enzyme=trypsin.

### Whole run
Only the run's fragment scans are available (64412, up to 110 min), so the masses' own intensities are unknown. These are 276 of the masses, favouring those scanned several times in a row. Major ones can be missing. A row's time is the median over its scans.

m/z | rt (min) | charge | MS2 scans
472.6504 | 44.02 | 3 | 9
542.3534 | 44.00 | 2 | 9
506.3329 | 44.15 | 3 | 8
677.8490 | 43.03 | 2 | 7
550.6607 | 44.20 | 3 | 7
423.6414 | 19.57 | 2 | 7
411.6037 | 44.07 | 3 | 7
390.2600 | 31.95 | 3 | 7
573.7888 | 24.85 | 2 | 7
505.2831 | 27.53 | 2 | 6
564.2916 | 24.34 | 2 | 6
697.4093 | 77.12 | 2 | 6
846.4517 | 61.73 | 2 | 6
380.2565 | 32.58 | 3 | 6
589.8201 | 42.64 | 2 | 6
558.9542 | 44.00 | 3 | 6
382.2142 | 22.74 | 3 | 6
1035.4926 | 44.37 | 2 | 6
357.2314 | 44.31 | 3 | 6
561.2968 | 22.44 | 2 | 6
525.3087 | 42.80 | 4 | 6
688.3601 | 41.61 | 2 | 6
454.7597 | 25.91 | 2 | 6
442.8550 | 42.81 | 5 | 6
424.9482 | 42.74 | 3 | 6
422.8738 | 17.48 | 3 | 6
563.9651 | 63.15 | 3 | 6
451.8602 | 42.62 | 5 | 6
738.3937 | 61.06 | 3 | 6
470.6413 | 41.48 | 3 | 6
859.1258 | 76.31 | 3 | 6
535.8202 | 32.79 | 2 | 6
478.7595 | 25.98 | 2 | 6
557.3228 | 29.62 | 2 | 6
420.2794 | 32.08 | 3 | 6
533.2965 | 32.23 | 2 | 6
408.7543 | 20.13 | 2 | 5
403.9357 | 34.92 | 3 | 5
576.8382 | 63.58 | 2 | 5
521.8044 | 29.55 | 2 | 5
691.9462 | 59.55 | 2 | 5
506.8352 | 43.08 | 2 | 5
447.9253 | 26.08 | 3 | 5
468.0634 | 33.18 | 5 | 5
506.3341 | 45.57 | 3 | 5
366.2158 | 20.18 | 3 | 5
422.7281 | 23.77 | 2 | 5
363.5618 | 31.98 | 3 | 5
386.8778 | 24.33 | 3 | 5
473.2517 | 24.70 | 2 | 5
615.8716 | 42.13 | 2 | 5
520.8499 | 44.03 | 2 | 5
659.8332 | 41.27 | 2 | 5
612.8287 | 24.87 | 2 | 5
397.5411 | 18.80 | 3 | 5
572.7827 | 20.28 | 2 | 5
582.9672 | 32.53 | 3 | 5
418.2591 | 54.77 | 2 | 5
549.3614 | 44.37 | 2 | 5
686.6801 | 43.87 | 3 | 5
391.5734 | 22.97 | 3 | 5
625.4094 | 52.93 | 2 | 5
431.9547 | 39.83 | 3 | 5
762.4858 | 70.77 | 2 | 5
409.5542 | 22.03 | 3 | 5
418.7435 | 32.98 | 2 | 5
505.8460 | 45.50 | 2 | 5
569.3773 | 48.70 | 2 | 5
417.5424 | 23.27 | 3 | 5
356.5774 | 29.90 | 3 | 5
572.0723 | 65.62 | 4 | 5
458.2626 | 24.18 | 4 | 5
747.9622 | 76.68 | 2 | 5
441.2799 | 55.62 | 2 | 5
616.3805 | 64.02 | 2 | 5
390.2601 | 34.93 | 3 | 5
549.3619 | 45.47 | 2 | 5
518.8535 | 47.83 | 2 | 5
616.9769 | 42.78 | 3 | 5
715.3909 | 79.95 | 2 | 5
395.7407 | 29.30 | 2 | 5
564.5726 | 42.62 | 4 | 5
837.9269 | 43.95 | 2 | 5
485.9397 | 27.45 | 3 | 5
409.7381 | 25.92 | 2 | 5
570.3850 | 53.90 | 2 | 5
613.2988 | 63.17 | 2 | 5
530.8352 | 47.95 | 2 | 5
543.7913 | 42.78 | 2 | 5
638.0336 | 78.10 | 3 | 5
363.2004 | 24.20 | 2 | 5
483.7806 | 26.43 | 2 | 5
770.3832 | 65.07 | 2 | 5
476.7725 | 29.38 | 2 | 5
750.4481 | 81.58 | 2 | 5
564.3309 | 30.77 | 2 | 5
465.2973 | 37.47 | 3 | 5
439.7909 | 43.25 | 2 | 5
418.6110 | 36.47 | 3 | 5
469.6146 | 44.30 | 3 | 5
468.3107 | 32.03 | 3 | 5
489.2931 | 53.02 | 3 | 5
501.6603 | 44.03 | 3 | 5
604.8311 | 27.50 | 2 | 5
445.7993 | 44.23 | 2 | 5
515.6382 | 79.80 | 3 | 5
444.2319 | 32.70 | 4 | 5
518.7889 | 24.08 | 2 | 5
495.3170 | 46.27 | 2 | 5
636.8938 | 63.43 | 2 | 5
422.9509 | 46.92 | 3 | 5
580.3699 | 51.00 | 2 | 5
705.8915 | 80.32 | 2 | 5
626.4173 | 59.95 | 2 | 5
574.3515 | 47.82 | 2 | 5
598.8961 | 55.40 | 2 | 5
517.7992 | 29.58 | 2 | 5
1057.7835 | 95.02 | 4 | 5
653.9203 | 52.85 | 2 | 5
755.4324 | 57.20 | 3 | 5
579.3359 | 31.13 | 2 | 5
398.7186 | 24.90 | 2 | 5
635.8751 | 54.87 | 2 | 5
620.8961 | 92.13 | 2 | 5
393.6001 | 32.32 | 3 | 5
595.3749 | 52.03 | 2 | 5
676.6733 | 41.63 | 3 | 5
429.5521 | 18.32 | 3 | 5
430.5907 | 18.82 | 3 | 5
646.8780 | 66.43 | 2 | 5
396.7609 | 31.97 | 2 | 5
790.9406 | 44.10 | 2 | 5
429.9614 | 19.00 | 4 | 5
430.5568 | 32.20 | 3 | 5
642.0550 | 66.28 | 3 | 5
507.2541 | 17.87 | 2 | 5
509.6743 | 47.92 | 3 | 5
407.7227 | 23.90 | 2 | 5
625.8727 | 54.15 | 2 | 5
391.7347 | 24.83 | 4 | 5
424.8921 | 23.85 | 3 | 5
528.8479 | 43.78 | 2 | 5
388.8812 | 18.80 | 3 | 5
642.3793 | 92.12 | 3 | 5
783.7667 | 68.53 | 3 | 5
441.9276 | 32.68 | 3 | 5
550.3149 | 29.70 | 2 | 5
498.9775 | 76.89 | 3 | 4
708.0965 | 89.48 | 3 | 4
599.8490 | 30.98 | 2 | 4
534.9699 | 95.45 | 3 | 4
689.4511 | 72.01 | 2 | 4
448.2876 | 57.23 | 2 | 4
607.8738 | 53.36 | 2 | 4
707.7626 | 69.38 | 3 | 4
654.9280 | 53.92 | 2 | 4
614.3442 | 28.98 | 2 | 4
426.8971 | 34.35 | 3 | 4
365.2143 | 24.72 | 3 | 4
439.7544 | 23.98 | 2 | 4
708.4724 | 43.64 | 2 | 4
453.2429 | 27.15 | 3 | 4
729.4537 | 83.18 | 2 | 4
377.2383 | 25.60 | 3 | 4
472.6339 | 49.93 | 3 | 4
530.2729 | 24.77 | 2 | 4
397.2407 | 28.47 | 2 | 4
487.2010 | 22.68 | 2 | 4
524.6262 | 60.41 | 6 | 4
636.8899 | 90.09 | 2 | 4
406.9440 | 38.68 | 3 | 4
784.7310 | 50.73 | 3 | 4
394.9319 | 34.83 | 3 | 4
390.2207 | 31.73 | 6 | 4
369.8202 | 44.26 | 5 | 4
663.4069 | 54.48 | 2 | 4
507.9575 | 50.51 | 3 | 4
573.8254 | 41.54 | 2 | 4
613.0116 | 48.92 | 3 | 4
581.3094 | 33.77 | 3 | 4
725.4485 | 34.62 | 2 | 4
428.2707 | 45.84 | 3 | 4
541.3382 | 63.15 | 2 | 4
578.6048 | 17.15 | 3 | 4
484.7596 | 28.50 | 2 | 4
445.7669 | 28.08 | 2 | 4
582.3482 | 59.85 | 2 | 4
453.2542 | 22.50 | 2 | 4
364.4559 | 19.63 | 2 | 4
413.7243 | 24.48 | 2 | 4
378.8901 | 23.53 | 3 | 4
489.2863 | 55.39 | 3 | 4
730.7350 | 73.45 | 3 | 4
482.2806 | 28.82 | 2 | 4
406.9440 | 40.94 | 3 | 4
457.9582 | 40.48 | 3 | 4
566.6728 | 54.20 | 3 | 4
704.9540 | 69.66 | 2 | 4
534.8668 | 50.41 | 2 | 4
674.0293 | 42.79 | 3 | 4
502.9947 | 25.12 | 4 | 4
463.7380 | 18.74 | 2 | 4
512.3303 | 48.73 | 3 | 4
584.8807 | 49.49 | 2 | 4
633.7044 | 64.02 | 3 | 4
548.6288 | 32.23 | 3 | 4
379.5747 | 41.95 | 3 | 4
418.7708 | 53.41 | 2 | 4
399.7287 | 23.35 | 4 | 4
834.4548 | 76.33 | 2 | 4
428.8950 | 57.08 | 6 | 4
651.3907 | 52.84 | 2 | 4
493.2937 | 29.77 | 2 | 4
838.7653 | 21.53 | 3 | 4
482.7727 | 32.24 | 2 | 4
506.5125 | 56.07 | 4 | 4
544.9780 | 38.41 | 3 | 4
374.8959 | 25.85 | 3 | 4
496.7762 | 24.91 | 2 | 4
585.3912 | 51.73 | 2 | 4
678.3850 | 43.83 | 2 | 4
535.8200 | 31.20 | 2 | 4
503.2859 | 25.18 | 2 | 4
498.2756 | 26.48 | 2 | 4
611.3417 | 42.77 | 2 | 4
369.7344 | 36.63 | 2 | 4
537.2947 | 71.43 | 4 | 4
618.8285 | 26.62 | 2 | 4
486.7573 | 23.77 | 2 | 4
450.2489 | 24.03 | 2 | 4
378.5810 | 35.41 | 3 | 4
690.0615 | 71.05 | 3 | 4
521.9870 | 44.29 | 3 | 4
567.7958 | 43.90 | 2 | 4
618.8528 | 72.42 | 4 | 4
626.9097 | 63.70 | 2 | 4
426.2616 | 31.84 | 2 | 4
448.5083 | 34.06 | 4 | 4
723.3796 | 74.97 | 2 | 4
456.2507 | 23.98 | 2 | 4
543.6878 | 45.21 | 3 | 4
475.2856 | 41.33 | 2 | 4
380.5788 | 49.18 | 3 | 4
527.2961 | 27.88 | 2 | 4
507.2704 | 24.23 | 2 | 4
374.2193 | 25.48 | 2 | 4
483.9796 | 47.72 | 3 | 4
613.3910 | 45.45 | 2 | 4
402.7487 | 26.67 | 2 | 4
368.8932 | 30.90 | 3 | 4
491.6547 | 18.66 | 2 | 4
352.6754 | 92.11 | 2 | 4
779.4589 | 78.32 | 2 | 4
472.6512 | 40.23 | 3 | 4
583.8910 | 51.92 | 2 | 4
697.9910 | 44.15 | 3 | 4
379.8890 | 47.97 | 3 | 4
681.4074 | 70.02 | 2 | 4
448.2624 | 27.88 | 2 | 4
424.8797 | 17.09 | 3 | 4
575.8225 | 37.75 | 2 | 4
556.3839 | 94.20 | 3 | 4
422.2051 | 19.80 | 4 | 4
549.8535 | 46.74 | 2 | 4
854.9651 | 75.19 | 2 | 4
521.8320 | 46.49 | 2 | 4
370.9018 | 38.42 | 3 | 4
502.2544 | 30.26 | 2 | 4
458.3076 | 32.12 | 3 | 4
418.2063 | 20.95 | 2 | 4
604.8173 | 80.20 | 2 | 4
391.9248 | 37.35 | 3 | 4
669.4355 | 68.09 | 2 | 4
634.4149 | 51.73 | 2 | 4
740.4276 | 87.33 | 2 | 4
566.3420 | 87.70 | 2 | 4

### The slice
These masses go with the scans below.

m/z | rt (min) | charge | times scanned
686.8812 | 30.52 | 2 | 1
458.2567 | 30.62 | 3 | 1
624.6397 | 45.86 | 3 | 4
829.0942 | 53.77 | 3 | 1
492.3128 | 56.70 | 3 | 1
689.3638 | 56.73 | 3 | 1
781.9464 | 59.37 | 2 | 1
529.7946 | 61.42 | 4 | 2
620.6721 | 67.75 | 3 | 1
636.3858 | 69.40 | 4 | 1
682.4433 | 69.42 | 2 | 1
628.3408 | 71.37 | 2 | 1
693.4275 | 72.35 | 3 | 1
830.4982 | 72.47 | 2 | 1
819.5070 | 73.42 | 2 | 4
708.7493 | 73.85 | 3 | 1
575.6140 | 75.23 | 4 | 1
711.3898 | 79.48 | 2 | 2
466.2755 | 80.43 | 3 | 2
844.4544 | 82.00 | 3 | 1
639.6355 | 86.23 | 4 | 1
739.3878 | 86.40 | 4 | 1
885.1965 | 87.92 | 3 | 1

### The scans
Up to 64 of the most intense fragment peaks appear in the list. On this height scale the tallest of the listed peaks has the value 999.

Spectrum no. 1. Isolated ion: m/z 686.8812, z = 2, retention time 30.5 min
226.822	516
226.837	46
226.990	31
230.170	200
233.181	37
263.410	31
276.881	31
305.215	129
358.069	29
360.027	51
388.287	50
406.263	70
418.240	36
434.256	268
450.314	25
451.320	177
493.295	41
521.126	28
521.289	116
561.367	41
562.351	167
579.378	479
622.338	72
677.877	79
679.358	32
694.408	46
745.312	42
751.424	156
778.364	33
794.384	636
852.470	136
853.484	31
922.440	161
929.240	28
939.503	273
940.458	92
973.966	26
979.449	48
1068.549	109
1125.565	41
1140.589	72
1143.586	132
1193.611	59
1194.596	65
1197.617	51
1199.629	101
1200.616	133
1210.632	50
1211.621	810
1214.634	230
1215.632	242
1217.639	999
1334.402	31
Peak labels: 451.320 y1, 579.378 y2, 694.408 y3, 751.424 y4, 852.470 y5, 939.503 y6, 434.256 b1, 521.289 b2, 622.338 b3, 679.358 b4, 794.384 b5, 922.440 b6, 561.367 y2-H2O, 562.351 y2-NH3, 406.263 a1, 493.295 a2, 677.877 parent-H2O^2, 305.215 tag ion
Plausible peptides: {"(tmtpro)-ESTGDQK(tmtpro)": 0.99}

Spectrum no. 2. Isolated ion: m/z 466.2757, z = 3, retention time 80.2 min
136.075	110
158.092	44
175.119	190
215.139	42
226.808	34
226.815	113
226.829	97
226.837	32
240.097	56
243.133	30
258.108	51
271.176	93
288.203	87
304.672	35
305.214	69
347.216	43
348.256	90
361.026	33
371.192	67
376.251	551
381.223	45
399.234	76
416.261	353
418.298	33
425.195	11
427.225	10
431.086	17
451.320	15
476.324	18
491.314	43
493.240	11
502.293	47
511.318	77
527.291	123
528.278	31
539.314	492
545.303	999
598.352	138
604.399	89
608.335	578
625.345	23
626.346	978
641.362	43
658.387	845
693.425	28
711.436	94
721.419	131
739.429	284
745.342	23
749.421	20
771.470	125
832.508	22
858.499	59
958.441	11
Peak labels: 175.119 y1, 288.203 y2, 416.261 y3, 545.303 y4, 658.387 y5, 771.470 y6, 858.499 y7, 376.251 b1, 539.314 b2, 626.346 b3, 739.429 b4, 158.092 y1-NH3, 271.176 y2-NH3, 399.234 y3-NH3, 527.291 y4-H2O, 528.278 y4-NH3, 641.362 y5-NH3, 608.335 b3-H2O, 721.419 b4-H2O, 348.256 a1, 511.318 a2, 598.352 a3, 711.436 a4, 215.139 internal-LE-CO, 240.097 internal-EQ-H2O, 243.133 internal-LE, 258.108 internal-EQ, 371.192 internal-LEQ, 136.075 Y immonium, 305.214 tag ion
Plausible peptides: {"(tmtpro)-AYSLLEQLR": 0.99}

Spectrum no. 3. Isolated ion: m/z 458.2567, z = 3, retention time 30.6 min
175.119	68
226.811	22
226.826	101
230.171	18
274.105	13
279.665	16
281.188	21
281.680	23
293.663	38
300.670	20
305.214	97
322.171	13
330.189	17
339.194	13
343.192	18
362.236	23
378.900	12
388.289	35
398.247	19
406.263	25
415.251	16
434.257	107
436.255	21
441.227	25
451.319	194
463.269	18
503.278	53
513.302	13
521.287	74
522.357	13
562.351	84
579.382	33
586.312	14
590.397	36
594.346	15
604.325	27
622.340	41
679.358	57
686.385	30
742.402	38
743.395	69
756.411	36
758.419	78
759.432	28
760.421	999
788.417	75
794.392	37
Same neutral mass as scan 1, in a different charge state and at about the same time. Shared peaks include that scan's b1, b2, b3, b4, b5, y1 and y2.
Peak labels: 451.319 y1, 579.382 y2, 434.257 b1, 521.287 b2, 622.340 b3, 679.358 b4, 794.392 b5, 562.351 y2-NH3, 281.680 y2-NH3^2, 339.194 y3-NH3^2, 503.278 b2-H2O, 604.325 b3-H2O, 406.263 a1, 594.346 a3, 274.105 internal-TGD, 305.214 tag ion
Plausible peptides: {"(tmtpro)-ESTGDQK(tmtpro)": 0.99}

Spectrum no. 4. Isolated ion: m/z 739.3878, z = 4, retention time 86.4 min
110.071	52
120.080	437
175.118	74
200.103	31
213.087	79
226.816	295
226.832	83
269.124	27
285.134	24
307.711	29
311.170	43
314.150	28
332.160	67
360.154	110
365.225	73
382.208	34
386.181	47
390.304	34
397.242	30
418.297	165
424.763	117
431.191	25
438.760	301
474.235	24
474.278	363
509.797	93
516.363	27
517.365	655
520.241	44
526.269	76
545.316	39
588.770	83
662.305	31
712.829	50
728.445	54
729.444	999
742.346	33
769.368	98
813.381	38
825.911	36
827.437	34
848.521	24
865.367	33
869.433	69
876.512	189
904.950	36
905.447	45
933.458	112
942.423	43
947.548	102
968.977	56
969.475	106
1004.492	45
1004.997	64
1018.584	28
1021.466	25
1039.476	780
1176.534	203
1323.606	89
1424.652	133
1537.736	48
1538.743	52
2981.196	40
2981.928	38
Peak labels: 175.118 y1, 526.269 y4, 742.346 y6, 813.381 y7, 942.423 y8, 1039.476 y9, 520.241 y9^2, 1176.534 y10, 588.770 y10^2, 1323.606 y11, 662.305 y11^2, 1424.652 y12, 712.829 y12^2, 1537.736 y13, 769.368 y13^2, 825.911 y14^2, 869.433 y15^2, 904.950 y16^2, 933.458 y17^2, 968.977 y18^2, 1004.492 y19^2, 418.297 b1, 517.365 b2, 729.444 b4, 876.512 b5, 947.548 b6, 1018.584 b7, 1021.466 y9-H2O, 390.304 a1, 848.521 a5, 200.103 internal-AAG, 213.087 internal-PD, 285.134 internal-FH, 360.154 internal-PDF, 386.181 internal-TFH, 431.191 internal-PDFA, 110.071 H immonium, 120.080 F immonium, 905.447 y16^2 M+1, 969.475 y18^2 M+1, 1004.997 y19^2 M+1, 1538.743 y13 M+1
Plausible peptides: {"(tmtpro)-IVPDFAAAGASIITFHPEASEHVDR": 0.99}

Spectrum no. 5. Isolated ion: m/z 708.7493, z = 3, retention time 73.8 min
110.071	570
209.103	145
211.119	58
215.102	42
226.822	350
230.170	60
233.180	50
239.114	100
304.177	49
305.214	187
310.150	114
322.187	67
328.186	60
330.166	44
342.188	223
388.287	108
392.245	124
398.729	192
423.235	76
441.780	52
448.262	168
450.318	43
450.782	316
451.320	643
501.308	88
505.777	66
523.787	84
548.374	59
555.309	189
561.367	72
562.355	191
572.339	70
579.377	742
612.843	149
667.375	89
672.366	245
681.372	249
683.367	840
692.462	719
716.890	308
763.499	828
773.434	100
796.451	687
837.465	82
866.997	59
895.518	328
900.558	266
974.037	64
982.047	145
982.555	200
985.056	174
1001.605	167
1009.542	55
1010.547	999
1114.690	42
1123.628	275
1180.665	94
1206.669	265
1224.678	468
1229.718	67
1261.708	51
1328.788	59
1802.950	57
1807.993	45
Peak labels: 451.320 y1, 579.377 y2, 692.462 y3, 763.499 y4, 900.558 y5, 450.782 y5^2, 1001.605 y6, 501.308 y6^2, 1114.690 y7, 1229.718 y8, 1328.788 y9, 866.997 y12^2, 392.245 b1, 555.309 b2, 683.367 b3, 796.451 b4, 895.518 b5, 1010.547 b6, 1123.628 b7, 1224.678 b8, 681.372 b9^2, 716.890 b10^2, 773.434 b11^2, 837.465 b12^2, 561.367 y2-H2O, 562.355 y2-NH3, 1206.669 b8-H2O, 672.366 b9-H2O^2, 982.555 a6, 209.103 internal-HA, 211.119 internal-TH-CO, 215.102 internal-VD, 239.114 internal-TH, 310.150 internal-THA, 322.187 internal-HAI, 328.186 internal-IVD, 330.166 internal-DIT, 423.235 internal-ITHA, 110.071 H immonium, 305.214 tag ion
Plausible peptides: {"(tmtpro)-SYQIVDITHAIQK(tmtpro)": 0.99}

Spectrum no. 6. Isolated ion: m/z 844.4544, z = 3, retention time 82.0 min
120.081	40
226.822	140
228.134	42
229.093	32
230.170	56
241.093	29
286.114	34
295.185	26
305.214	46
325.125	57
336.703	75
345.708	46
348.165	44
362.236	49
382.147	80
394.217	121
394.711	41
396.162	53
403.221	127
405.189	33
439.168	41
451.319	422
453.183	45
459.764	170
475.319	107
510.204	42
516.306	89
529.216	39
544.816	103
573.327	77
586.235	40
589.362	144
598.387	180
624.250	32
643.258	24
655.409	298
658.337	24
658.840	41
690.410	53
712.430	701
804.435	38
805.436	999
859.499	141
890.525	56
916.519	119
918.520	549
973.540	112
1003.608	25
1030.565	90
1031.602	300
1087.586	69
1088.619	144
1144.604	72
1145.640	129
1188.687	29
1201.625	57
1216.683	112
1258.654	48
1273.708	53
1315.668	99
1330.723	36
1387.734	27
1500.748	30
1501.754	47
Peak labels: 451.319 y1, 598.387 y2, 655.409 y3, 712.430 y4, 859.499 y5, 916.519 y6, 973.540 y7, 1030.565 y8, 1087.586 y9, 1144.604 y10, 1201.625 y11, 1258.654 y12, 1315.668 y13, 658.337 y13^2, 1500.748 y16, 362.236 b1, 475.319 b2, 589.362 b3, 690.410 b4, 805.436 b5, 918.520 b6, 1031.602 b7, 1088.619 b8, 1145.640 b9, 1216.683 b10, 1273.708 b11, 1330.723 b12, 890.525 a6, 1003.608 a7, 1188.687 a10, 228.134 internal-LN, 229.093 internal-GGGG, 120.081 F immonium, 305.214 tag ion, 1501.754 y16 M+1
Plausible peptides: {"(tmtpro)-GLNTDILGGAGGGGGGGGFGGFK(tmtpro)": 0.99}

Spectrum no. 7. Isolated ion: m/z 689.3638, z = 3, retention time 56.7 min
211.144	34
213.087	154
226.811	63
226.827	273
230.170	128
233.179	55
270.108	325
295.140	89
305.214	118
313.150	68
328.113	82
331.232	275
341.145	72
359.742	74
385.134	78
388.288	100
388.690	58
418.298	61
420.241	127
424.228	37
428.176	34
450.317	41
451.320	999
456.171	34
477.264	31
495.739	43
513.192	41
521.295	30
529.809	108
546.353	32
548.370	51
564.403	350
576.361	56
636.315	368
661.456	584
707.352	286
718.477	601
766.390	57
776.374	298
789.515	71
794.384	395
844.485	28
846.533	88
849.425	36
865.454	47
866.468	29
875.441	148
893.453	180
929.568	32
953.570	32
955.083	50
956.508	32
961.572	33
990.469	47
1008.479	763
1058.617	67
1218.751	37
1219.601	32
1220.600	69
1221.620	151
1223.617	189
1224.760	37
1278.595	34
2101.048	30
Peak labels: 451.320 y1, 564.403 y2, 661.456 y3, 331.232 y3^2, 718.477 y4, 359.742 y4^2, 789.515 y5, 846.533 y6, 1058.617 y8, 529.809 y8^2, 420.241 b1, 636.315 b3, 707.352 b4, 794.384 b5, 893.453 b6, 1008.479 b7, 776.374 b5-H2O, 875.441 b6-H2O, 990.469 b7-H2O, 766.390 a5, 865.454 a6, 211.144 internal-PL, 213.087 internal-DP, 270.108 internal-PDG, 328.113 internal-DPD, 341.145 internal-PDGA, 385.134 internal-DPDG, 305.214 tag ion
Plausible peptides: {"(tmtpro)-DTDASVDPDGAGPLK(tmtpro)": 0.90}

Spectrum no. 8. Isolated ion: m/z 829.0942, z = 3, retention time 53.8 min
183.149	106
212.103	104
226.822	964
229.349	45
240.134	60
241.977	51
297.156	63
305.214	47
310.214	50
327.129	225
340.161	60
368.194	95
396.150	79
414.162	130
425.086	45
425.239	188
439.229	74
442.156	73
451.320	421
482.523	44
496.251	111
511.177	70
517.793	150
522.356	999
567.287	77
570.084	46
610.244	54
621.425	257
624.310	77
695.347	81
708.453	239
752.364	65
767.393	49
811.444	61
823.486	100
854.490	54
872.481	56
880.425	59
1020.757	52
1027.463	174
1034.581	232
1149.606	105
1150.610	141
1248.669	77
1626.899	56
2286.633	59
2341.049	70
Peak labels: 451.320 y1, 522.356 y2, 621.425 y3, 708.453 y4, 823.486 y5, 1034.581 y7, 517.793 y7^2, 1149.606 y8, 1248.669 y9, 297.156 b4, 368.194 b5, 439.229 b6, 496.251 b7, 624.310 b9, 695.347 b10, 880.425 b13, 1027.463 b14, 212.103 internal-PN, 240.134 internal-AAP, 310.214 internal-PLV, 327.129 internal-DPN, 414.162 internal-PNDS, 425.239 internal-PLVD, 442.156 internal-DPND, 305.214 tag ion, 1150.610 y8 M+1
Plausible peptides: {"GAAPAAGGAAAGGM(ox)PLVDPNDSVAK(tmtpro)": 0.98}

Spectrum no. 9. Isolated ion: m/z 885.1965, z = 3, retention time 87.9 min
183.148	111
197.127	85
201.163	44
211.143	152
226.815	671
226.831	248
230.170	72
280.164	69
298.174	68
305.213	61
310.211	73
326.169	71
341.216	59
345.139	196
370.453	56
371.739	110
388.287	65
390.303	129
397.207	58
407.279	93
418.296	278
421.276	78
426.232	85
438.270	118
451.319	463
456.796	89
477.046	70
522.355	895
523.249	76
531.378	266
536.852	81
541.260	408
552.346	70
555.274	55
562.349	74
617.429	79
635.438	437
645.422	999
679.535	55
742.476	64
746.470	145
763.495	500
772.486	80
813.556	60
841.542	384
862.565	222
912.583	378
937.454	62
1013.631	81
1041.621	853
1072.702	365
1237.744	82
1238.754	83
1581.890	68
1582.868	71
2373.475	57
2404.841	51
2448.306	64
Peak labels: 451.319 y1, 522.355 y2, 635.438 y3, 763.495 y4, 862.565 y5, 1072.702 y7, 536.852 y7^2, 418.296 b1, 531.378 b2, 645.422 b3, 742.476 b4, 841.542 b5, 912.583 b6, 1041.621 b7, 1237.744 b9, 746.470 y4-NH3, 390.303 a1, 617.429 a3, 1013.631 a7, 183.148 internal-PL-CO, 197.127 internal-PV, 211.143 internal-PL, 280.164 internal-PVT-H2O, 298.174 internal-PVT, 310.211 internal-PLV, 326.169 internal-EPV, 341.216 internal-LVQ, 345.139 internal-TQD, 397.207 internal-PVAE, 426.232 internal-PVTQ, 438.270 internal-PLVQ, 541.260 internal-PVTQD, 305.213 tag ion, 1238.754 b9 M+1
Plausible peptides: {"(tmtpro)-ILNPVAEPVTQDPLVQLAK(tmtpro)": 0.99}

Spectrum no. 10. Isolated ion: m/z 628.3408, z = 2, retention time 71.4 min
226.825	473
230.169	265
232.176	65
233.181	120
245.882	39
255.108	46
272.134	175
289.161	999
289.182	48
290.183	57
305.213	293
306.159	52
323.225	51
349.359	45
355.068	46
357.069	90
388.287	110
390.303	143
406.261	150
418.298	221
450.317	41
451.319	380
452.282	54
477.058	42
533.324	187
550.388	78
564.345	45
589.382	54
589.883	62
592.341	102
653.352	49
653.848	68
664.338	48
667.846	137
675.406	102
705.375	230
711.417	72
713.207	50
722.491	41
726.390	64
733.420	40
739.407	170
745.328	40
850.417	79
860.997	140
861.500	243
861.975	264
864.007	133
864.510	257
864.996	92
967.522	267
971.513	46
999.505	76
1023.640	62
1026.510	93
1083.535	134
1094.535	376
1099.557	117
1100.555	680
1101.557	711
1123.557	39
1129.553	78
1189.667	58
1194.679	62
Peak labels: 289.161 y2, 664.338 y5, 850.417 y6, 406.261 b1, 592.341 b2, 739.407 b3, 967.522 b5, 272.134 y2-NH3, 564.345 a2, 711.417 a3, 305.213 tag ion
Plausible peptides: {"(tmtpro)-TWFLDNR": 0.90}

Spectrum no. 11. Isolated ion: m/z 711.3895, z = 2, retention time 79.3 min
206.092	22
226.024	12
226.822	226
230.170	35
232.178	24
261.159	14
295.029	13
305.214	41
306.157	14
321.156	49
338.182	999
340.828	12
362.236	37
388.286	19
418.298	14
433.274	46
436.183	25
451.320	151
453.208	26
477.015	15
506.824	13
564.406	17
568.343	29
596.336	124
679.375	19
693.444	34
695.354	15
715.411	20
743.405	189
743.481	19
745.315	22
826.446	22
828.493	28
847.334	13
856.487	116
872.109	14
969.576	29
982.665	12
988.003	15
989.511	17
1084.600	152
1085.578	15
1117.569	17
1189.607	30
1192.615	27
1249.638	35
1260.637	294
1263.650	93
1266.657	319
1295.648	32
Peak labels: 338.182 y2, 453.208 y3, 679.375 y5, 826.446 y6, 989.511 y7, 362.236 b1, 433.274 b2, 596.336 b3, 743.405 b4, 856.487 b5, 969.576 b6, 1084.600 b7, 321.156 y2-NH3, 436.183 y3-NH3, 568.343 a3, 715.411 a4, 828.493 a5, 261.159 internal-FL, 305.214 tag ion
Plausible peptides: {"(tmtpro)-GAYFLIDYR": 0.99}

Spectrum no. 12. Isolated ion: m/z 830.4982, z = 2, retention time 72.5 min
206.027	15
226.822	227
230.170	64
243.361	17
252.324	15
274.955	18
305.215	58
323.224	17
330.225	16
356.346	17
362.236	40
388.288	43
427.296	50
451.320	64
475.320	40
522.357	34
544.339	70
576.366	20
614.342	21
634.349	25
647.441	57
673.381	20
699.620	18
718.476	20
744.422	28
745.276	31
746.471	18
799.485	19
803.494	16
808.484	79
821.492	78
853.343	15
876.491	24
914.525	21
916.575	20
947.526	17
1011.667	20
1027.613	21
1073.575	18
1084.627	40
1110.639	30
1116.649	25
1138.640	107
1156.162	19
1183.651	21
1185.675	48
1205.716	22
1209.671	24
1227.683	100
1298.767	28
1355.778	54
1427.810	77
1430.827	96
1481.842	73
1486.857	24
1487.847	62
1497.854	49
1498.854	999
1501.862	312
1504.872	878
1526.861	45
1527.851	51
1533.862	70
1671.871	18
Peak labels: 451.320 y1, 522.357 y2, 673.381 y3, 744.422 y4, 914.525 y6, 1027.613 y7, 1084.627 y8, 1185.675 y9, 1298.767 y10, 362.236 b1, 475.320 b2, 576.366 b3, 746.471 b5, 803.494 b6, 916.575 b7, 1138.640 b9, 1209.671 b10, 718.476 a5, 1110.639 a9, 821.492 parent-H2O^2, 305.215 tag ion
Plausible peptides: {"(tmtpro)-GLTGLGLAEAK(tmtpro) plus a sodium ion in place of a proton (+21.982 Da), site not determined": 0.40}

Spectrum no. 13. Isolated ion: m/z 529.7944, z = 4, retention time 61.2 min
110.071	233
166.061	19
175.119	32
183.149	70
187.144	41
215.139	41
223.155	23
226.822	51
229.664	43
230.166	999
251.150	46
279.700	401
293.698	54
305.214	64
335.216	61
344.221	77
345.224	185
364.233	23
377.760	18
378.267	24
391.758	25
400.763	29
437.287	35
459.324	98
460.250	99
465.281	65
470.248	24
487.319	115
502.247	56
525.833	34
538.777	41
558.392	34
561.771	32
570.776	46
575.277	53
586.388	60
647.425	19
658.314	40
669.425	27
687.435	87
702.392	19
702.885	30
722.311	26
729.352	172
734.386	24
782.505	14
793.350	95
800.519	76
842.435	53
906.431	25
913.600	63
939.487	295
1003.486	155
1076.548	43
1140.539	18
Peak labels: nothing assigned
Plausible peptides: no peptide assigned

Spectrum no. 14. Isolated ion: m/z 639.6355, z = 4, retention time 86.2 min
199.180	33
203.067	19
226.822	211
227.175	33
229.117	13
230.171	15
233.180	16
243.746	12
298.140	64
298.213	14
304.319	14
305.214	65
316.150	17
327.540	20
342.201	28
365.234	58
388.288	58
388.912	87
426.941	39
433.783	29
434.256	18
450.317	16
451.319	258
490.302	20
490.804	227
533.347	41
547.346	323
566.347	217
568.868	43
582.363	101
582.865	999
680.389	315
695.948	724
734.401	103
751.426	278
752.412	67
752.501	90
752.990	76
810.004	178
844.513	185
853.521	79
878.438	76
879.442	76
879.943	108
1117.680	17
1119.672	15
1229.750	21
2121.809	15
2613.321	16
Peak labels: 451.319 y1, 566.347 y2, 680.389 y3, 751.426 y4, 434.256 b1, 433.783 b2^2, 490.804 b3^2, 547.346 b4^2, 582.865 b5^2, 695.948 b7^2, 810.004 b9^2, 853.521 b10^2, 734.401 y4-NH3, 844.513 b10-H2O^2, 199.180 internal-LL-CO, 203.067 internal-DS, 227.175 internal-LL, 229.117 internal-LD, 298.140 internal-LDS-H2O, 298.213 internal-LAL, 316.150 internal-LDS, 342.201 internal-LLD, 305.214 tag ion
Plausible peptides: {"(tmtpro)-EK(tmtpro)NLALLLDSVANDK(tmtpro)": 0.99}

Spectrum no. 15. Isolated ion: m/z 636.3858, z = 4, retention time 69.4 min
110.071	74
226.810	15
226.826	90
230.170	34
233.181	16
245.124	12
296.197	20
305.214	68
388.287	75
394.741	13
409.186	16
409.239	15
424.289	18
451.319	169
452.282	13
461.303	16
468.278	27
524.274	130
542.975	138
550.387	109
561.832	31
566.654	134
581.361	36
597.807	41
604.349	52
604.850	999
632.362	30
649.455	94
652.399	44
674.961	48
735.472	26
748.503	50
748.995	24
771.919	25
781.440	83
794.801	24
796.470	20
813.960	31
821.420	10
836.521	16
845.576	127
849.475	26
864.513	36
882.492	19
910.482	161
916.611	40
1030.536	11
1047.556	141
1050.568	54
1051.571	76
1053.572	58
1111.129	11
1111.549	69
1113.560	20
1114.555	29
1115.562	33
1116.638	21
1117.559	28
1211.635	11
Peak labels: 451.319 y1, 550.387 y2, 649.455 y3, 845.576 y5, 916.611 y6, 674.961 y7^2, 468.278 b1, 581.361 b2, 652.399 b3, 781.440 b4, 910.482 b5, 524.274 b6^2, 597.807 b7^2, 813.960 b8^2, 542.975 b8^3, 849.475 b9^2, 566.654 b9^3, 882.492 a5, 296.197 internal-PVV, 110.071 H immonium, 305.214 tag ion
Plausible peptides: {"(tmtpro)-YLAEEHFK(tmtpro)APVVVK(tmtpro)": 0.99}

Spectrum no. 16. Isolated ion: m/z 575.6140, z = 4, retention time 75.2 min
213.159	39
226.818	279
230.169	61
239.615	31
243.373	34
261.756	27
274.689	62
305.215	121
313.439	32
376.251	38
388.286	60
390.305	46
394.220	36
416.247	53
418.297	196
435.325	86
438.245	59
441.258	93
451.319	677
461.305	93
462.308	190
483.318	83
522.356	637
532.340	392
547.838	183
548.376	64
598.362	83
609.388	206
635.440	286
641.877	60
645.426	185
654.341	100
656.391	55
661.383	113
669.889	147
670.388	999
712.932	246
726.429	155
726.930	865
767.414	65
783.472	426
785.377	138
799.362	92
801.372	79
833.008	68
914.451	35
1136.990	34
Peak labels: 451.319 y1, 522.356 y2, 635.440 y3, 418.297 b1, 483.318 b3^2, 547.838 b4^2, 598.362 b5^2, 641.877 b6^2, 670.388 b7^2, 726.930 b8^2, 783.472 b9^2, 833.008 b10^2, 661.383 b7-H2O^2, 390.305 a1, 213.159 internal-IV, 305.215 tag ion
Plausible peptides: {"(tmtpro)-LDK(tmtpro)ETSGIIVIAK(tmtpro)": 0.99}

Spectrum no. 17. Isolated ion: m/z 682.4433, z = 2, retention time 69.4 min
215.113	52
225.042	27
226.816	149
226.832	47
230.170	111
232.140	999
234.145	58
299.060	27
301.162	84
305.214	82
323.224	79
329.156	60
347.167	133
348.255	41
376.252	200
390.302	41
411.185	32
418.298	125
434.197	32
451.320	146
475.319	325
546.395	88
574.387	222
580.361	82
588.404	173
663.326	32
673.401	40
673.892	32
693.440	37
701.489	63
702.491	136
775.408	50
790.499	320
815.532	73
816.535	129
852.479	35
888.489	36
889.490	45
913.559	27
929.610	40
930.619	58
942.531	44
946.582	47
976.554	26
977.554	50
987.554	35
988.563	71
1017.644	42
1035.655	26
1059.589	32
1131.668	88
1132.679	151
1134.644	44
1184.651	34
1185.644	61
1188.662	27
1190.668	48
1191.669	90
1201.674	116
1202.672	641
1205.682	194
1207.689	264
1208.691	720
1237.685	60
Peak labels: 451.320 y1, 580.361 y2, 693.440 y3, 790.499 y4, 946.582 y6, 418.298 b1, 475.319 b2, 574.387 b3, 913.559 b6, 390.302 a1, 546.395 a3, 305.214 tag ion
Plausible peptides: {"(tmtpro)-LGVPLEK(tmtpro)": 0.98}

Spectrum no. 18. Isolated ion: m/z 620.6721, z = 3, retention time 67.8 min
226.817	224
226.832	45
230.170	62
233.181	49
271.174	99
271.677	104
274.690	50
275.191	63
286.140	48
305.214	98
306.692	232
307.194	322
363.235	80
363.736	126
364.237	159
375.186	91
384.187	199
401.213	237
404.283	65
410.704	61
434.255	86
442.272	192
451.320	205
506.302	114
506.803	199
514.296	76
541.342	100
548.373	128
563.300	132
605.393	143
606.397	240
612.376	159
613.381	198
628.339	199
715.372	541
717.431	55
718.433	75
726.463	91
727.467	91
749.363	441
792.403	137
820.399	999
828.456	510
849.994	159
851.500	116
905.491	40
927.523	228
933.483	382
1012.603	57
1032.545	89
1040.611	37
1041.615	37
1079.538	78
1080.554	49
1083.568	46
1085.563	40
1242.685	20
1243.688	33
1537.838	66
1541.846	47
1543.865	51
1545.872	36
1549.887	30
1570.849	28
Peak labels: 401.213 y3, 514.296 y4, 628.339 y5, 715.372 y6, 828.456 y7, 927.523 y8, 1040.611 y9, 434.255 b1, 563.300 b2, 749.363 b4, 820.399 b5, 933.483 b6, 1032.545 b7, 384.187 y3-NH3, 792.403 a5, 905.491 a6, 305.214 tag ion, 1041.615 y9 M+1
Plausible peptides: {"(tmtpro)-EEEGALVISNLPER": 0.99}

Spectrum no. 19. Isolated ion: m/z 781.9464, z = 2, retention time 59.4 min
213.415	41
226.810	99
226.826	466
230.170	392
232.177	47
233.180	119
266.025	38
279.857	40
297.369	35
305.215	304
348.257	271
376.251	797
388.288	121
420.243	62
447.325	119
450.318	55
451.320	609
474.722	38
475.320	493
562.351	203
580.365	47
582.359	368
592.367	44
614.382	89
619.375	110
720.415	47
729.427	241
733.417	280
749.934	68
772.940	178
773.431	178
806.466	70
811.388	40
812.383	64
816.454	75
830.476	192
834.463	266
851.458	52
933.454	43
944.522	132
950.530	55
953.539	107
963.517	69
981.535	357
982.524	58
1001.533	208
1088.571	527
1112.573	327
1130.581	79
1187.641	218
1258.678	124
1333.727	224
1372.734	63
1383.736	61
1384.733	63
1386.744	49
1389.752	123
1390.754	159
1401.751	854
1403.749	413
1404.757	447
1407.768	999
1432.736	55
Peak labels: 451.320 y1, 582.359 y2, 729.427 y3, 830.476 y4, 944.522 y5, 1001.533 y6, 1088.571 y7, 1187.641 y8, 376.251 b1, 475.320 b2, 562.351 b3, 619.375 b4, 733.417 b5, 834.463 b6, 981.535 b7, 1112.573 b8, 816.454 b6-H2O, 963.517 b7-H2O, 348.257 a1, 447.325 a2, 806.466 a6, 953.539 a7, 772.940 parent-H2O^2, 773.431 parent-NH3^2, 305.215 tag ion
Plausible peptides: {"(tmtpro)-AVSGNTFMK(tmtpro)": 0.99}

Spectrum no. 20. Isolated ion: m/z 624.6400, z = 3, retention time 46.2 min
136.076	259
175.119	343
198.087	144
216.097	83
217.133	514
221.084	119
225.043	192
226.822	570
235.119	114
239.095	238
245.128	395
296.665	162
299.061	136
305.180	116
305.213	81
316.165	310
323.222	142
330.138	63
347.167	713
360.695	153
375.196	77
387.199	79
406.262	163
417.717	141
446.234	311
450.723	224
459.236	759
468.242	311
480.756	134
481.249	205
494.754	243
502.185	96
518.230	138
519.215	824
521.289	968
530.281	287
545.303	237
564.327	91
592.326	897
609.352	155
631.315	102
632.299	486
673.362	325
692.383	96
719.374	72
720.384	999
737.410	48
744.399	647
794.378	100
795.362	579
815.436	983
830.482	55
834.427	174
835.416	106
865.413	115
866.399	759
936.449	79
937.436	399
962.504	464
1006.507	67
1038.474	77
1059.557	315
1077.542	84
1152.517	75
Peak labels: nothing assigned
Plausible peptides: unknown

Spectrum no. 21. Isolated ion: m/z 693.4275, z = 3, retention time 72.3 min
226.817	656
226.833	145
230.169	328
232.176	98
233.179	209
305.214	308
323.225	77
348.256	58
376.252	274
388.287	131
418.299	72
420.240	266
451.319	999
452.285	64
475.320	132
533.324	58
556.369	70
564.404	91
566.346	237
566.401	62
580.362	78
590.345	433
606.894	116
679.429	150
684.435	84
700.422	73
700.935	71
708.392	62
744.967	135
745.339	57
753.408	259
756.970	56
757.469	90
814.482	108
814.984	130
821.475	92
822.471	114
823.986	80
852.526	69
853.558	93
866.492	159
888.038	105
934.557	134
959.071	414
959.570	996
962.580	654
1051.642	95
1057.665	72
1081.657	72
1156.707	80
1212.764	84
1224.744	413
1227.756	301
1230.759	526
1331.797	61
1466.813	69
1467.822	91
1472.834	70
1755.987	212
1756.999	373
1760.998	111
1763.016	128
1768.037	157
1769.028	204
Peak labels: 451.319 y1, 566.346 y2, 679.429 y3, 556.369 y4^2, 606.894 y5^2, 744.967 y7^2, 376.252 b1, 475.320 b2, 590.345 b3, 753.408 b4, 866.492 b5, 700.422 b7^2, 756.970 b8^2, 814.482 b9^2, 348.256 a1, 305.214 tag ion, 757.469 b8^2 M+1, 814.984 b9^2 M+1
Plausible peptides: {"(tmtpro)-AVDYITK(tmtpro)LDK(tmtpro)": 0.99}

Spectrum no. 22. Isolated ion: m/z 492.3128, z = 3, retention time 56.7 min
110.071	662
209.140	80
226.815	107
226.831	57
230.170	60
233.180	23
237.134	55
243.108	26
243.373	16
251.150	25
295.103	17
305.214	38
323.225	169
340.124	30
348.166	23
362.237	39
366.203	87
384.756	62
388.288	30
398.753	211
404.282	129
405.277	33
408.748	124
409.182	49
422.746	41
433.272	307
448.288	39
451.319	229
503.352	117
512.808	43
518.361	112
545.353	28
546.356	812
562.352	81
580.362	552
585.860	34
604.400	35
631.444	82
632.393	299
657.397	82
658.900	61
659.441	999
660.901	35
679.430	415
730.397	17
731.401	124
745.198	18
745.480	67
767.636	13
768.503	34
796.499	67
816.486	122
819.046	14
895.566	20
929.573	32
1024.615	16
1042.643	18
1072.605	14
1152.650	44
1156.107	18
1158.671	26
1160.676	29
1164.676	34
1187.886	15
Peak labels: 451.319 y1, 580.362 y2, 679.430 y3, 816.486 y4, 408.748 y4^2, 929.573 y5, 362.237 b1, 433.272 b2, 546.356 b3, 659.441 b4, 796.499 b5, 398.753 b5^2, 895.566 b6, 448.288 b6^2, 1024.615 b7, 512.808 b7^2, 562.352 y2-H2O, 405.277 a2, 518.361 a3, 631.444 a4, 768.503 a5, 209.140 internal-HV-CO, 237.134 internal-HV, 251.150 internal-LH, 110.071 H immonium, 305.214 tag ion
Plausible peptides: {"(tmtpro)-GALLHVEK(tmtpro)": 0.99}

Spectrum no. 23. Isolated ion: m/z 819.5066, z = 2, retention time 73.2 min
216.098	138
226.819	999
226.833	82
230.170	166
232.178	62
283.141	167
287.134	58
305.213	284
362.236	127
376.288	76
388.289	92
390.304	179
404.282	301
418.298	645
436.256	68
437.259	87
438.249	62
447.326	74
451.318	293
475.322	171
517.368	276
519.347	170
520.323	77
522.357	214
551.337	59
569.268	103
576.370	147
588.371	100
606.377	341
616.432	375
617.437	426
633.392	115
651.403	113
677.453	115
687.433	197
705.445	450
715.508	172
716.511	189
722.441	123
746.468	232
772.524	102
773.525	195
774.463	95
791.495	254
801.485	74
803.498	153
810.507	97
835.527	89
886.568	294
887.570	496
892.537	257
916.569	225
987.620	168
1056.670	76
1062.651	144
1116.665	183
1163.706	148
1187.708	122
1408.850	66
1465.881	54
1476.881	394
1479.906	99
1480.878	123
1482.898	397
Peak labels: 451.318 y1, 522.357 y2, 651.403 y3, 722.441 y4, 835.527 y5, 892.537 y6, 1062.651 y8, 1163.706 y9, 362.236 b1, 475.322 b2, 576.370 b3, 633.392 b4, 746.468 b5, 803.498 b6, 916.569 b7, 987.620 b8, 1116.665 b9, 1187.708 b10, 447.326 a2, 810.507 parent-H2O^2, 305.213 tag ion
Plausible peptides: {"(tmtpro)-GLTGLGLAEAK(tmtpro)": 0.99}

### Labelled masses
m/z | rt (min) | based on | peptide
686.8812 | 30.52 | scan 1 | (tmtpro)-ESTGDQK(tmtpro)
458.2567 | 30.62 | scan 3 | (tmtpro)-ESTGDQK(tmtpro)
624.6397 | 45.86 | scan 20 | unknown
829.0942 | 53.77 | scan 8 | GAAPAAGGAAAGGM(ox)PLVDPNDSVAK(tmtpro)
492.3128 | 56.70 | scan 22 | (tmtpro)-GALLHVEK(tmtpro)
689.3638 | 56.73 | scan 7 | (tmtpro)-DTDASVDPDGAGPLK(tmtpro)
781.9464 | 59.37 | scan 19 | (tmtpro)-AVSGNTFMK(tmtpro)
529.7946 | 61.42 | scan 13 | unknown
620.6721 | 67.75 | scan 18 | (tmtpro)-EEEGALVISNLPER
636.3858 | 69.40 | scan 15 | (tmtpro)-YLAEEHFK(tmtpro)APVVVK(tmtpro)
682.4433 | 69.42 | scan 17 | (tmtpro)-LGVPLEK(tmtpro)
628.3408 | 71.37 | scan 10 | (tmtpro)-TWFLDNR
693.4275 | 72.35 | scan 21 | (tmtpro)-AVDYITK(tmtpro)LDK(tmtpro)
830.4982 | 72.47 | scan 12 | (tmtpro)-GLTGLGLAEAK(tmtpro) with a sodium ion in place of a proton (+21.982 Da) (unlocalised) (only a guess)
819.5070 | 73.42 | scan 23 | (tmtpro)-GLTGLGLAEAK(tmtpro)
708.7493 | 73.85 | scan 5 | (tmtpro)-SYQIVDITHAIQK(tmtpro)
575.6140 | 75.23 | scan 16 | (tmtpro)-LDK(tmtpro)ETSGIIVIAK(tmtpro)
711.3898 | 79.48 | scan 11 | (tmtpro)-GAYFLIDYR
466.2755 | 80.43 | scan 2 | (tmtpro)-AYSLLEQLR
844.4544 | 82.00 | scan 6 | (tmtpro)-GLNTDILGGAGGGGGGGGFGGFK(tmtpro)
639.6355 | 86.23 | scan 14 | (tmtpro)-EK(tmtpro)NLALLLDSVANDK(tmtpro)
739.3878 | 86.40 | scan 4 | (tmtpro)-IVPDFAAAGASIITFHPEASEHVDR
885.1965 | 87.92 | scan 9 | (tmtpro)-ILNPVAEPVTQDPLVQLAK(tmtpro)